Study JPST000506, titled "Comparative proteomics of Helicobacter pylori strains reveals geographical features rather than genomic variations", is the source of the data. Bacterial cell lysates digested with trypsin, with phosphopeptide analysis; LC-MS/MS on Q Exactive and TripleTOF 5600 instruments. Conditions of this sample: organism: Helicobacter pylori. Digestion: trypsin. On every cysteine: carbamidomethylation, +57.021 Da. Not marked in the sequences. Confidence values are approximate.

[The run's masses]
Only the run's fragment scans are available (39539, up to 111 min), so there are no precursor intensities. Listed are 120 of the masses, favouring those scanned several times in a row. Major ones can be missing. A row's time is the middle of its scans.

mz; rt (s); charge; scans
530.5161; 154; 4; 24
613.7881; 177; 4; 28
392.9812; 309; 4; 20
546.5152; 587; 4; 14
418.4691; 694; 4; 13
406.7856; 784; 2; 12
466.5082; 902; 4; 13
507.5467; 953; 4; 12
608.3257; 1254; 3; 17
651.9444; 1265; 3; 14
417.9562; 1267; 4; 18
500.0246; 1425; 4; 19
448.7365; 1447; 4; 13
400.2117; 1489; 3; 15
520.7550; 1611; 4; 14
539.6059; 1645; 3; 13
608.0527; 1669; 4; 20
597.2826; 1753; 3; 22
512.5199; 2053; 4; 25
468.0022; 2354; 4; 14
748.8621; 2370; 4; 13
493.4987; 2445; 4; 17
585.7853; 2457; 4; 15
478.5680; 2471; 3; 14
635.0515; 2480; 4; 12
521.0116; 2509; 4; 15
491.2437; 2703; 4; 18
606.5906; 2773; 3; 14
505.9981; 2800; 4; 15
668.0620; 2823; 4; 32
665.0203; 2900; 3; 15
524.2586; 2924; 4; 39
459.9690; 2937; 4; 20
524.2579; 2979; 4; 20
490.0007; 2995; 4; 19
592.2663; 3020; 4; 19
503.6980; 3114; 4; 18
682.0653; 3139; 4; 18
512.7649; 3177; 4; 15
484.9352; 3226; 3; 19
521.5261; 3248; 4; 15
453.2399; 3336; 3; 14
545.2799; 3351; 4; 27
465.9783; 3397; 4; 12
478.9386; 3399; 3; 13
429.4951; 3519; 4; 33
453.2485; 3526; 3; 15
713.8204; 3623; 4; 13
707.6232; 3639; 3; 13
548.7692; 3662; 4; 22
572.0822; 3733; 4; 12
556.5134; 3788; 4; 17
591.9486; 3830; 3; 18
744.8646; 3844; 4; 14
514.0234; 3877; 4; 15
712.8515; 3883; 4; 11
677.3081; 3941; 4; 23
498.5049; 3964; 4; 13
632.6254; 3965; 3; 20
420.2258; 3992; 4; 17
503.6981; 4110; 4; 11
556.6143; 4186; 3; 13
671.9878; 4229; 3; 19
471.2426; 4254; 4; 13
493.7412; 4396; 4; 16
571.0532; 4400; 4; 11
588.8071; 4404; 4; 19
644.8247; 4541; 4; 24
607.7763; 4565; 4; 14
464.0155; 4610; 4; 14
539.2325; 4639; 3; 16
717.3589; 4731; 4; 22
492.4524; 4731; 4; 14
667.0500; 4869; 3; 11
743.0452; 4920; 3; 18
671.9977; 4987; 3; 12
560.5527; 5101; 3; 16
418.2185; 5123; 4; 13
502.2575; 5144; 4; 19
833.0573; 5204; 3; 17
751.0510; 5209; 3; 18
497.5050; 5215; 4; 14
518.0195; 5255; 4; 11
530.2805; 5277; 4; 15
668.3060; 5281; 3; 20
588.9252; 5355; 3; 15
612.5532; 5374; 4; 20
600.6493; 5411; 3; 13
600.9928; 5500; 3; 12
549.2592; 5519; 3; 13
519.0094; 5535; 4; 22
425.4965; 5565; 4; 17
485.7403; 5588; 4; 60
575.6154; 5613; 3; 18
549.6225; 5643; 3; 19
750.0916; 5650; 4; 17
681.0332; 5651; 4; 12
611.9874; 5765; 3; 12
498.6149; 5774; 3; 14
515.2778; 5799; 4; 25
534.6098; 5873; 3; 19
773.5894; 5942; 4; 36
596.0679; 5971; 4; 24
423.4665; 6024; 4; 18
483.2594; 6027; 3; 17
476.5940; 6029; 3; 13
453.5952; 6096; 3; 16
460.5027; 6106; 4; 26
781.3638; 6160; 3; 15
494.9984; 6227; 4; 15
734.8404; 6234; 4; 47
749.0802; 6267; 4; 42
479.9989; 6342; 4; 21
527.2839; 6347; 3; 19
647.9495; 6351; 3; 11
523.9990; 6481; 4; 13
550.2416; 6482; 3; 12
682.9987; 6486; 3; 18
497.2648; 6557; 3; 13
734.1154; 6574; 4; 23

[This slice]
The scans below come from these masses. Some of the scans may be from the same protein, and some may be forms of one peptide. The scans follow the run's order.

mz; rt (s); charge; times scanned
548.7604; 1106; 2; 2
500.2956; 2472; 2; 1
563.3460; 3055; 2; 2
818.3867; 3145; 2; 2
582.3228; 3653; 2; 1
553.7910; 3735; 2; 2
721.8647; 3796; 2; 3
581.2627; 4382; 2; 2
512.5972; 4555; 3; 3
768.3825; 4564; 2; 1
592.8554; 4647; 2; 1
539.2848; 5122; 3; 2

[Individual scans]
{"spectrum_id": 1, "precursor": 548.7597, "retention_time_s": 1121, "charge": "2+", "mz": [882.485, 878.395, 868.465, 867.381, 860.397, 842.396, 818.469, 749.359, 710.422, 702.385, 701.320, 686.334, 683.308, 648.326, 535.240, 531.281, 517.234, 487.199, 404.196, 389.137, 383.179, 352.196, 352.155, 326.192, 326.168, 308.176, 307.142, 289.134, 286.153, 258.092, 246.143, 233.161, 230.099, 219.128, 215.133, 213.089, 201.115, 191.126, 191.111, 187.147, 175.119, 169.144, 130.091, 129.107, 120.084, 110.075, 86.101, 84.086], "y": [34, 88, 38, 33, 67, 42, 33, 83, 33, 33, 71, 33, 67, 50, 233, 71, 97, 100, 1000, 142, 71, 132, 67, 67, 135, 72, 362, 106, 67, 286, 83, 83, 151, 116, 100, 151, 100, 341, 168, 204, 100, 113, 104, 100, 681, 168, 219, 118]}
Fragment matches: 307.142 = y2, 404.196 = y3, 535.240 = y4, 648.326 = y5, 749.359 = y6, 878.395 = y7, 130.091 = y1-NH3, 289.134 = y2-H2O, 860.397 = y7-H2O, 191.111 = a2, 389.137 = internal-MPC
Sequences that fit:
  AFETLMPCK - 0.99
Protein: Dihydrofolate synthase/folylpolyglutamate synthase (F7218_02640, A0A7K1NZA1)

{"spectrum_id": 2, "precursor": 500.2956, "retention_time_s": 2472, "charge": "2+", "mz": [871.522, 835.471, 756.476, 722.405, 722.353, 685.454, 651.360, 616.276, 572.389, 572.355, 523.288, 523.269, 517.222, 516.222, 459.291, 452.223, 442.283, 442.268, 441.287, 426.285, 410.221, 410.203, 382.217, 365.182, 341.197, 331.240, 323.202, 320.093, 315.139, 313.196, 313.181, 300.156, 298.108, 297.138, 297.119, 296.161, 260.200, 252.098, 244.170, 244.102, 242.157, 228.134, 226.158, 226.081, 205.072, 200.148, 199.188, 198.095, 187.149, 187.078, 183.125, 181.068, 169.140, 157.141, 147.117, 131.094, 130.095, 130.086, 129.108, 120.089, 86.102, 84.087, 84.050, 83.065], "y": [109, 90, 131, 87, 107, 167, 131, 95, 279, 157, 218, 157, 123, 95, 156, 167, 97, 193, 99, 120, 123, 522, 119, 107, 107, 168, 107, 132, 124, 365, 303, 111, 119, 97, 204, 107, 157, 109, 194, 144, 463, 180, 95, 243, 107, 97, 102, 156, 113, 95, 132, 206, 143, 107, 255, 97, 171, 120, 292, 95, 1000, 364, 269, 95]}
Fragment matches: 147.117 = y1, 260.200 = y2, 331.240 = y3, 459.291 = y4, 572.389 = y5, 685.454 = y6, 756.476 = y7, 871.522 = y8, 244.102 = b2, 315.139 = b3, 130.086 = y1-NH3, 441.287 = y4-H2O, 442.268 = y4-NH3, 226.081 = b2-H2O, 297.119 = b3-H2O, 298.108 = b3-NH3, 410.203 = b4-H2O, 523.288 = b5-H2O, 651.360 = b6-H2O, 722.405 = b7-H2O, 835.471 = b8-H2O, 300.156 = internal-DAL, 313.196 = internal-LQA
Sequences that fit:
  QDALLQALK - 0.99
Protein: Flagellar biosynthesis protein FlhF (flhF, O25679)

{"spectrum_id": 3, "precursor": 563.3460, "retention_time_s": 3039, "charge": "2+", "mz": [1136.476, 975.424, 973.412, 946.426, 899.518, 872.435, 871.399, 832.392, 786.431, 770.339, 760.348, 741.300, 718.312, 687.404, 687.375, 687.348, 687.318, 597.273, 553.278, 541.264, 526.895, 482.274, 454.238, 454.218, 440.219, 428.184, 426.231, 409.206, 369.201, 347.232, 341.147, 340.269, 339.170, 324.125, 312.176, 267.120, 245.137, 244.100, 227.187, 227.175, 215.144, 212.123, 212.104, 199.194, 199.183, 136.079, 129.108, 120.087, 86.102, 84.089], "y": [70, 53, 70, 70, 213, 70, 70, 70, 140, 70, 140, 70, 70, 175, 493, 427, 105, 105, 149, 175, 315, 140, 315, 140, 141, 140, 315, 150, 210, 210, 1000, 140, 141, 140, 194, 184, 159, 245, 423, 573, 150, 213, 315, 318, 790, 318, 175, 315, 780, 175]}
Fragment matches: 347.232 = y3, 687.375 = y6, 786.431 = y7, 899.518 = y8, 227.175 = b2, 340.269 = b3, 199.183 = a2, 341.147 = internal-PNE, 440.219 = internal-VPNE, 454.238 = internal-PNEI, 541.264 = internal-PNEIS
Sequences that fit:
  LILVPNEISK - 0.90
Protein: Dihydrofolate synthase/folylpolyglutamate synthase (F7218_02640, A0A7K1NZA1)

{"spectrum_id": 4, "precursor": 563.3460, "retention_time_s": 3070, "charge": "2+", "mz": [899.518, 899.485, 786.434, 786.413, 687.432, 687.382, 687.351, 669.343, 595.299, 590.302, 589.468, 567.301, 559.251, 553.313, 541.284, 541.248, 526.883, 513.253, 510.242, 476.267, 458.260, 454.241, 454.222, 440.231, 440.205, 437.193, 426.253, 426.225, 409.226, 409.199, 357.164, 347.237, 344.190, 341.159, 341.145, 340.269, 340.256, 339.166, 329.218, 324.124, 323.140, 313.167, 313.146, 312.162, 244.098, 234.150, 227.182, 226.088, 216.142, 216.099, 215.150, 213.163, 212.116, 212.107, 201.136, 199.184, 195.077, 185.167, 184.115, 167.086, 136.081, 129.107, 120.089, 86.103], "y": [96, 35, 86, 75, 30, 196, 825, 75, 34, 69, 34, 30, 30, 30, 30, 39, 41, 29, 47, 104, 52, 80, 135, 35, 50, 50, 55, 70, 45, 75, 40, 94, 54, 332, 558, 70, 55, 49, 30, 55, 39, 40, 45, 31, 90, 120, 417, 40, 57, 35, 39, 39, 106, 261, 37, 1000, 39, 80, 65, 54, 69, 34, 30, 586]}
Same precursor as scan 3. The peaks in common include scan 3's b2, y3, y6, y7 and y8.
Fragment matches: 234.150 = y2, 347.237 = y3, 476.267 = y4, 590.302 = y5, 687.382 = y6, 344.190 = y6^2+, 786.434 = y7, 899.518 = y8, 227.182 = b2, 340.256 = b3, 216.142 = y2-H2O, 329.218 = y3-H2O, 458.260 = y4-H2O, 669.343 = y6-H2O, 199.184 = a2, 323.140 = internal-PNE-H2O, 341.145 = internal-PNE
Sequences that fit:
  LILVPNEISK - 0.99
Protein: Dihydrofolate synthase/folylpolyglutamate synthase (F7218_02640, A0A7K1NZA1)

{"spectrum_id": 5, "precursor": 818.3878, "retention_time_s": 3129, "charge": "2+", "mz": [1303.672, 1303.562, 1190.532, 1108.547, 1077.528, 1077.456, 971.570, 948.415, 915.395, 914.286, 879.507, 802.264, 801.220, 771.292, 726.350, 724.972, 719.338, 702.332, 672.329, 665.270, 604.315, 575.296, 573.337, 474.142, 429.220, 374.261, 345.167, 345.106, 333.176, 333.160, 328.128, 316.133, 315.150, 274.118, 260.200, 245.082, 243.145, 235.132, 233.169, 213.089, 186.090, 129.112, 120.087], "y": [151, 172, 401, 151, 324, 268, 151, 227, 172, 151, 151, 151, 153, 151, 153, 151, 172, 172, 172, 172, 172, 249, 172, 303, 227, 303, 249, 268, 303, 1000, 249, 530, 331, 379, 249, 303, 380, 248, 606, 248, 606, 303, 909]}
Fragment matches: 260.200 = y2, 604.315 = y5, 719.338 = y6, 948.415 = y8, 1077.456 = y9, 1190.532 = y10, 1303.672 = y11, 186.090 = b2, 333.160 = b3, 702.332 = y6-NH3, 315.150 = b3-H2O, 316.133 = b3-NH3, 429.220 = b4-NH3, 474.142 = internal-ENDD
Sequences that fit:
  NAFILENDDETNLK - 0.99
Protein: a variant or close relative of 3-methyladenine DNA glycosylase (F7218_05710, A0A7K1P196)

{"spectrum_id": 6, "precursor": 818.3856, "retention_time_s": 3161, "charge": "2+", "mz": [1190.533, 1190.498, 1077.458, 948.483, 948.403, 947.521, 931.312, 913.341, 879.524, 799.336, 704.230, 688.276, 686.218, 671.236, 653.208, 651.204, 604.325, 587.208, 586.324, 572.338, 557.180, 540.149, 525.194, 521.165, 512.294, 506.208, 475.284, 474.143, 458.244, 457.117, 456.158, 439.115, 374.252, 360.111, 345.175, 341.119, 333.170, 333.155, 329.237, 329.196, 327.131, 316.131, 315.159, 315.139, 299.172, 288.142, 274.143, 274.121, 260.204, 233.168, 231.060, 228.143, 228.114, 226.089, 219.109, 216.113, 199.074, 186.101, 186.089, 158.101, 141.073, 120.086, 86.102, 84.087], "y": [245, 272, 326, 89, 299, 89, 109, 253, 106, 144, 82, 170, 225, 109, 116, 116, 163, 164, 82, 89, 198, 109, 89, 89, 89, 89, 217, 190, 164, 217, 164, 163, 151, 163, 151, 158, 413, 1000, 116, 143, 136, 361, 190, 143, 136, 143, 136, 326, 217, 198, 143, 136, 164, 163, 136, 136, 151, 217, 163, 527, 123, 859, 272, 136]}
Same precursor as scan 5. The peaks in common include that scan's b2, b3, y2, y5, y8, y9 and y10.
Fragment matches: 260.204 = y2, 374.252 = y3, 475.284 = y4, 604.325 = y5, 948.403 = y8, 1077.458 = y9, 1190.533 = y10, 186.089 = b2, 333.155 = b3, 458.244 = y4-NH3, 586.324 = y5-H2O, 315.139 = b3-H2O, 316.131 = b3-NH3, 474.143 = internal-ENDD
Sequences that fit:
  NAFILENDDETNLK - 0.99
Protein: a variant or close relative of 3-methyladenine DNA glycosylase (F7218_05710, A0A7K1P196)

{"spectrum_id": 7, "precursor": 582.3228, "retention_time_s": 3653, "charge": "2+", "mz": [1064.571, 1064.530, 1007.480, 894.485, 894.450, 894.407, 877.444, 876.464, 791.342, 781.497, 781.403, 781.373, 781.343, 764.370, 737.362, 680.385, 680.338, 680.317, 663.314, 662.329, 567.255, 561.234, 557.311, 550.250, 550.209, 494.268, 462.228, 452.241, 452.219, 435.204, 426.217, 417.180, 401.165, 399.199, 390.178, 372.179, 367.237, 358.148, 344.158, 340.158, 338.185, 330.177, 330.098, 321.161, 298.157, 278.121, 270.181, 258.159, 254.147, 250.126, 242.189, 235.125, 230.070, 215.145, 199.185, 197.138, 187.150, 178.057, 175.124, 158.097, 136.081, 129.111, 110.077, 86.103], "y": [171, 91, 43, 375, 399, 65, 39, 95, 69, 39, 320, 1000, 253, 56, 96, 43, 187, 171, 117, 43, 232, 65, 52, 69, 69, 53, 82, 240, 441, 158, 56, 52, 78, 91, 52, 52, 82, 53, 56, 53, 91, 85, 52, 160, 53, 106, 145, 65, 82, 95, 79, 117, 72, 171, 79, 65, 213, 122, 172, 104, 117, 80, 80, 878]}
Fragment matches: 175.124 = y1, 338.185 = y2, 452.219 = y3, 567.255 = y4, 680.338 = y5, 781.373 = y6, 894.485 = y7, 1064.571 = y9, 270.181 = b3, 158.097 = y1-NH3, 321.161 = y2-NH3, 435.204 = y3-NH3, 550.209 = y4-NH3, 662.329 = y5-H2O, 663.314 = y5-NH3, 764.370 = y6-NH3, 876.464 = y7-H2O, 877.444 = y7-NH3, 242.189 = a3, 129.111 = immonium R
Sequences that fit:
  VGIITLDNYR - 0.99
Protein: Flagellar biosynthesis protein FlhF (flhF, O25679)

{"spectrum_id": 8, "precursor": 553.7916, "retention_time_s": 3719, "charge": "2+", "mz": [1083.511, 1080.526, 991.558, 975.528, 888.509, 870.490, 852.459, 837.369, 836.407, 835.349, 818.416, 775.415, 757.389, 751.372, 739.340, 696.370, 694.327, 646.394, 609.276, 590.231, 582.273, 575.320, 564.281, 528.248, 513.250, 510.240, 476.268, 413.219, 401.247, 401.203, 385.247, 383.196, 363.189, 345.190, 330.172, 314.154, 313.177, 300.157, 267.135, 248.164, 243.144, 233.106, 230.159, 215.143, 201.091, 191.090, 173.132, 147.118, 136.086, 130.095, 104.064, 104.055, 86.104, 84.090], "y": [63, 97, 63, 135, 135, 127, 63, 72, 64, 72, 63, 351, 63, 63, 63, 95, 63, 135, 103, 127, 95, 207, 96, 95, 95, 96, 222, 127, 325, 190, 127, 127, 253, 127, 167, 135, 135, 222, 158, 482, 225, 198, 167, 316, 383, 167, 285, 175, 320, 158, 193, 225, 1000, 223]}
Fragment matches: 147.118 = y1, 248.164 = y2, 363.189 = y3, 476.268 = y4, 575.320 = y5, 646.394 = y6, 775.415 = y7, 888.509 = y8, 975.528 = y9, 230.159 = y2-H2O, 345.190 = y3-H2O, 757.389 = y7-H2O, 870.490 = y8-H2O, 314.154 = b3-H2O, 191.090 = a2, 300.157 = internal-EAV, 330.172 = internal-SIE, 401.203 = internal-SIEA, 104.055 = immonium M
Sequences that fit:
  MSIEAVIDTK - 0.99
Protein: a variant or close relative of Flagellar biosynthesis protein FlhF (flhF, O25679)

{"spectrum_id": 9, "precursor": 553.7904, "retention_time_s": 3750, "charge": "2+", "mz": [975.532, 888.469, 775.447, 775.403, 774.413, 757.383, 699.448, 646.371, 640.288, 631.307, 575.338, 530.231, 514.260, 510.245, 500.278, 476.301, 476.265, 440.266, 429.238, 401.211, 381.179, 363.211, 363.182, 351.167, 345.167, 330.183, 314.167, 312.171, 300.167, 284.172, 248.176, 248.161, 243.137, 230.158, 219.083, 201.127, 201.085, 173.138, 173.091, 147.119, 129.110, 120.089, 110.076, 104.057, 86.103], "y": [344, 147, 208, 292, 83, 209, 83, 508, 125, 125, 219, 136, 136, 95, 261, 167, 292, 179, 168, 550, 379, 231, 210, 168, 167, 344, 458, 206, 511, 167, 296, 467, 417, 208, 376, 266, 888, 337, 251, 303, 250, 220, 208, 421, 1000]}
The same precursor as scan 8. The peaks in common include that scan's y2, y3, y4, y7 and y9.
Fragment matches: 248.161 = y2, 363.182 = y3, 476.265 = y4, 575.338 = y5, 646.371 = y6, 775.403 = y7, 888.469 = y8, 975.532 = y9, 219.083 = b2, 631.307 = b6, 230.158 = y2-H2O, 345.167 = y3-H2O, 757.383 = y7-H2O, 104.057 = a1, 314.167 = internal-IEA, 429.238 = internal-VIDT
Sequences that fit:
  MSIEAVIDTK - 0.99
Protein: a variant or close relative of Flagellar biosynthesis protein FlhF (flhF, O25679)

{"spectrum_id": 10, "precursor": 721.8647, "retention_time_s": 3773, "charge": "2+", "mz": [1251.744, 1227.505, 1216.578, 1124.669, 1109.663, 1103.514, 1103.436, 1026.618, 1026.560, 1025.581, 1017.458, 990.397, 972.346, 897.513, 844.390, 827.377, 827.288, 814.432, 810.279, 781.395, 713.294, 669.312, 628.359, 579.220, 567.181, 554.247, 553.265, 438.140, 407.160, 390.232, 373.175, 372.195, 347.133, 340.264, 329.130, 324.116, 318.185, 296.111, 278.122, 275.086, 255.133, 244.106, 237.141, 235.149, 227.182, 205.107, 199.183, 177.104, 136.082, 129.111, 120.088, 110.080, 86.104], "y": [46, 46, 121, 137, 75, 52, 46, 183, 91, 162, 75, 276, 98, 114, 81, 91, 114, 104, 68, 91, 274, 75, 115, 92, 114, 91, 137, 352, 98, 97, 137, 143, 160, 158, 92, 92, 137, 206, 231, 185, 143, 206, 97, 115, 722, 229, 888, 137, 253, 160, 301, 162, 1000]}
Fragment matches: 553.265 = y4, 713.294 = y5, 990.397 = y7, 1103.514 = y8, 1216.578 = y9, 227.182 = b2, 340.264 = b3, 372.195 = y3-H2O, 373.175 = y3-NH3, 199.183 = a2, 407.160 = internal-YQD
Sequences that fit:
  IILIYNCYQDK - 0.99
Protein: Dihydrofolate synthase/folylpolyglutamate synthase (F7218_02640, A0A7K1NZA1)

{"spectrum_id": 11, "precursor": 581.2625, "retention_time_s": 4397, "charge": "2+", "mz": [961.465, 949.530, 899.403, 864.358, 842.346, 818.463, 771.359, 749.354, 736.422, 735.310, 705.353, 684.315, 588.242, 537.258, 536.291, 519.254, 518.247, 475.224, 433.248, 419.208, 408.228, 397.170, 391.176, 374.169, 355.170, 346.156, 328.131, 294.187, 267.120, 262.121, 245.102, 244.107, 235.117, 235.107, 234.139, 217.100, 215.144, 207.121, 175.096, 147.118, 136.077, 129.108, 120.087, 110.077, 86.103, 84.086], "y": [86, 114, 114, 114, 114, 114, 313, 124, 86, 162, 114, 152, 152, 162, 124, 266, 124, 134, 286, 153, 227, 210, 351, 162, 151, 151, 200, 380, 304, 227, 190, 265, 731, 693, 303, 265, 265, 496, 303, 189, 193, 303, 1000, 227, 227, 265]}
Fragment matches: 147.118 = y1, 294.187 = y2, 408.228 = y3, 537.258 = y4, 684.315 = y5, 771.359 = y6, 899.403 = y7, 391.176 = b3, 519.254 = y4-H2O, 235.107 = a2
Sequences that fit:
  DFQSFENFK - 0.99
Protein: 3-methyladenine DNA glycosylase (F7218_05710, A0A7K1P196)

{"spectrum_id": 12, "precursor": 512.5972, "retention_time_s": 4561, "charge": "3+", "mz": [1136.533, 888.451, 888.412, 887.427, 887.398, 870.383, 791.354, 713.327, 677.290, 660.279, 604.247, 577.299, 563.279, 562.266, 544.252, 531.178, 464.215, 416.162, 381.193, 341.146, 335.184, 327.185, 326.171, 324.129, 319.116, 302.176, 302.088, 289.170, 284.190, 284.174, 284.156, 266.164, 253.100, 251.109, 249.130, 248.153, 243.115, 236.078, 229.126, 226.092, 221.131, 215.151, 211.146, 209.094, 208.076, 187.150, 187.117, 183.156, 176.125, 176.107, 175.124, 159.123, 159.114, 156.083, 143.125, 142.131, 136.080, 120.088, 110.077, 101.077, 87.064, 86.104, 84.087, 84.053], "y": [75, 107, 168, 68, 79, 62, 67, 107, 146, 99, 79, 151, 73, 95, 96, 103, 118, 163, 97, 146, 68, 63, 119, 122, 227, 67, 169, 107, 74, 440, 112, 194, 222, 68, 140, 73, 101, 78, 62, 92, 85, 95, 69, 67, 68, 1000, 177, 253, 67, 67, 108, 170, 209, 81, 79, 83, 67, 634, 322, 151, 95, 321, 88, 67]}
Fragment matches: 284.174 = y2, 562.266 = y4, 677.290 = y5, 887.427 = y7, 302.176 = b3, 266.164 = y2-H2O, 381.193 = y3-H2O, 544.252 = y4-H2O, 660.279 = y5-NH3, 870.383 = y7-NH3, 284.156 = b3-H2O, 187.150 = a2, 326.171 = internal-PID, 416.162 = internal-YDH, 563.279 = y4 iso1
Sequences that fit:
  TLSVFTPIDYDHK - 0.90
Protein: Dihydrofolate synthase/folylpolyglutamate synthase (F7218_02640, A0A7K1NZA1)

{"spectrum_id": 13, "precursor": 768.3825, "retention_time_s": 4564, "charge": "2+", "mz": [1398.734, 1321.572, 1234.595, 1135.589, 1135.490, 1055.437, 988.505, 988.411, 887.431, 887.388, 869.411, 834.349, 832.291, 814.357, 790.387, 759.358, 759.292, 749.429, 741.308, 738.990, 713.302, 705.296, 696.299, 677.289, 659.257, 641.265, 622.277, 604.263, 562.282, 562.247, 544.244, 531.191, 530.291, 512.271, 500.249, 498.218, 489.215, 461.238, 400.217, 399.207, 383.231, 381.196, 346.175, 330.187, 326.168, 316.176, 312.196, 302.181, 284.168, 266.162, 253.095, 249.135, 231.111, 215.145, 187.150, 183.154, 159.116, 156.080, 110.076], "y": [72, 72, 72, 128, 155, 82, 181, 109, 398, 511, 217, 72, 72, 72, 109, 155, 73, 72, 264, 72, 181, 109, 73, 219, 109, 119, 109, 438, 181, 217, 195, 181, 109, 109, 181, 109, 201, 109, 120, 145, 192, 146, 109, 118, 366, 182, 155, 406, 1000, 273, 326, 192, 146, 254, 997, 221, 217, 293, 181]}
The same neutral mass as scan 12, at another charge and at about the same time. Shared peaks include that scan's b3, y2, y5 and y7.
Fragment matches: 284.168 = y2, 399.207 = y3, 562.247 = y4, 677.289 = y5, 790.387 = y6, 887.431 = y7, 988.505 = y8, 1135.589 = y9, 1234.595 = y10, 215.145 = b2, 302.181 = b3, 266.162 = y2-H2O, 381.196 = y3-H2O, 544.244 = y4-H2O, 659.257 = y5-H2O, 869.411 = y7-H2O, 383.231 = b4-H2O, 530.291 = b5-H2O, 187.150 = a2, 759.358 = precursor-H2O^2+, 253.095 = internal-DH, 312.196 = internal-TPI, 346.175 = internal-FTP, 531.191 = internal-DYDH, 604.263 = internal-PIDYD
Sequences that fit:
  TLSVFTPIDYDHK - 0.99
Protein: Dihydrofolate synthase/folylpolyglutamate synthase (F7218_02640, A0A7K1NZA1)

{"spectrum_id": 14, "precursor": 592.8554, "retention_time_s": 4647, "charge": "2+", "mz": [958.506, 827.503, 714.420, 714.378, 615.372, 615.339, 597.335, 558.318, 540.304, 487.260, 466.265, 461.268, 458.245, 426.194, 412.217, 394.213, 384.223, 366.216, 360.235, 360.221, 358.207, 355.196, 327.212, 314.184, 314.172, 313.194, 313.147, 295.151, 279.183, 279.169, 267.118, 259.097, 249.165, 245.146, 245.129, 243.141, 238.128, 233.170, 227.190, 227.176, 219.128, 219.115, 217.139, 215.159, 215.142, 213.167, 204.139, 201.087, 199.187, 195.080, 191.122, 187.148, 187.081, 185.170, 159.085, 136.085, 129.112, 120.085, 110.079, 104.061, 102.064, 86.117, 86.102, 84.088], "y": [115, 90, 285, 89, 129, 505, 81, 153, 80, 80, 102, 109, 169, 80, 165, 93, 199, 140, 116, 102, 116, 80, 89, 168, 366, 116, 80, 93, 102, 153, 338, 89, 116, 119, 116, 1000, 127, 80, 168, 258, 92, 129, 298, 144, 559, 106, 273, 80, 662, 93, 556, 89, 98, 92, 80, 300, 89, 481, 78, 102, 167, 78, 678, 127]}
Fragment matches: 204.139 = y2, 360.221 = y4, 461.268 = y5, 558.318 = y6, 615.339 = y7, 714.420 = y8, 827.503 = y9, 958.506 = y10, 227.176 = b2, 358.207 = b3, 540.304 = y6-H2O, 597.335 = y7-H2O, 199.187 = a2, 313.147 = internal-GPTG, 355.196 = internal-VGPT, 412.217 = internal-PTGVG
Sequences that fit:
  ILMLVGPTGVGK - 0.99
Protein: Flagellar biosynthesis protein FlhF (flhF, O25679)

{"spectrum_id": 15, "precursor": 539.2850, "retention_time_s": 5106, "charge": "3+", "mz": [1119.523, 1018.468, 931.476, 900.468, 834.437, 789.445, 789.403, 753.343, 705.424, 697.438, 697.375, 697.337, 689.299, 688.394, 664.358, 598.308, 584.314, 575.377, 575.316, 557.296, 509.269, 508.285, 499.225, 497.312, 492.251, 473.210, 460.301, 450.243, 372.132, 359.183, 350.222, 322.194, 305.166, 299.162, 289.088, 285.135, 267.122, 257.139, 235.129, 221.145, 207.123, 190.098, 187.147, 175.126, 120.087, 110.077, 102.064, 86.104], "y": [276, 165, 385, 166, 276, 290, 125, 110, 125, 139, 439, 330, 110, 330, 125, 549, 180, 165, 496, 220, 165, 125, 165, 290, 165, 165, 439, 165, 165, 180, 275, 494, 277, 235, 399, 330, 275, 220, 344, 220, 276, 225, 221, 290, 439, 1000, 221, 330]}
Fragment matches: 175.126 = y1, 322.194 = y2, 598.308 = y4, 697.375 = y5, 834.437 = y6, 931.476 = y7, 350.222 = b3, 305.166 = y2-NH3
Sequences that fit:
  VLHFTSPHVFEFR - 0.99
Protein: Dihydrofolate synthase/folylpolyglutamate synthase (F7218_02640, A0A7K1NZA1)

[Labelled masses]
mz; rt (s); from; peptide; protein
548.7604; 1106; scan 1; AFETLMPCK; Dihydrofolate synthase/folylpolyglutamate synthase (A0A7K1NZA1)
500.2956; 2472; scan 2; QDALLQALK; flhF
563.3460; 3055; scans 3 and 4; LILVPNEISK; Dihydrofolate synthase/folylpolyglutamate synthase (A0A7K1NZA1)
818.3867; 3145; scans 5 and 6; NAFILENDDETNLK; a variant or close relative of 3-methyladenine DNA glycosylase (A0A7K1P196)
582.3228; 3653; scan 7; VGIITLDNYR; flhF
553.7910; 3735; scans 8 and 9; MSIEAVIDTK; a variant or close relative of flhF
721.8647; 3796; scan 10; IILIYNCYQDK; Dihydrofolate synthase/folylpolyglutamate synthase (A0A7K1NZA1)
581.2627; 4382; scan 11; DFQSFENFK; 3-methyladenine DNA glycosylase (A0A7K1P196)
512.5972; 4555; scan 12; TLSVFTPIDYDHK; Dihydrofolate synthase/folylpolyglutamate synthase (A0A7K1NZA1)
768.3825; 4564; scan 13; TLSVFTPIDYDHK; Dihydrofolate synthase/folylpolyglutamate synthase (A0A7K1NZA1)
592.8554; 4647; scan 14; ILMLVGPTGVGK; flhF
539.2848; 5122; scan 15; VLHFTSPHVFEFR; Dihydrofolate synthase/folylpolyglutamate synthase (A0A7K1NZA1)

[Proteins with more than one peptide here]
- Scans 1, 3, 4, 10, 12, 13 and 15: 5 peptides of Dihydrofolate synthase/folylpolyglutamate synthase (F7218_02640, A0A7K1NZA1). These scans cover residues 73-85, 155-167, 213-222, 247-255 and 305-315 of its 391 residues.
- Scans 2, 7, 8, 9 and 14: 4 peptides of Flagellar biosynthesis protein FlhF (flhF, O25679) or of its close relatives.
- Scans 5, 6 and 11: 2 peptides of 3-methyladenine DNA glycosylase (F7218_05710, A0A7K1P196) or of its close relatives.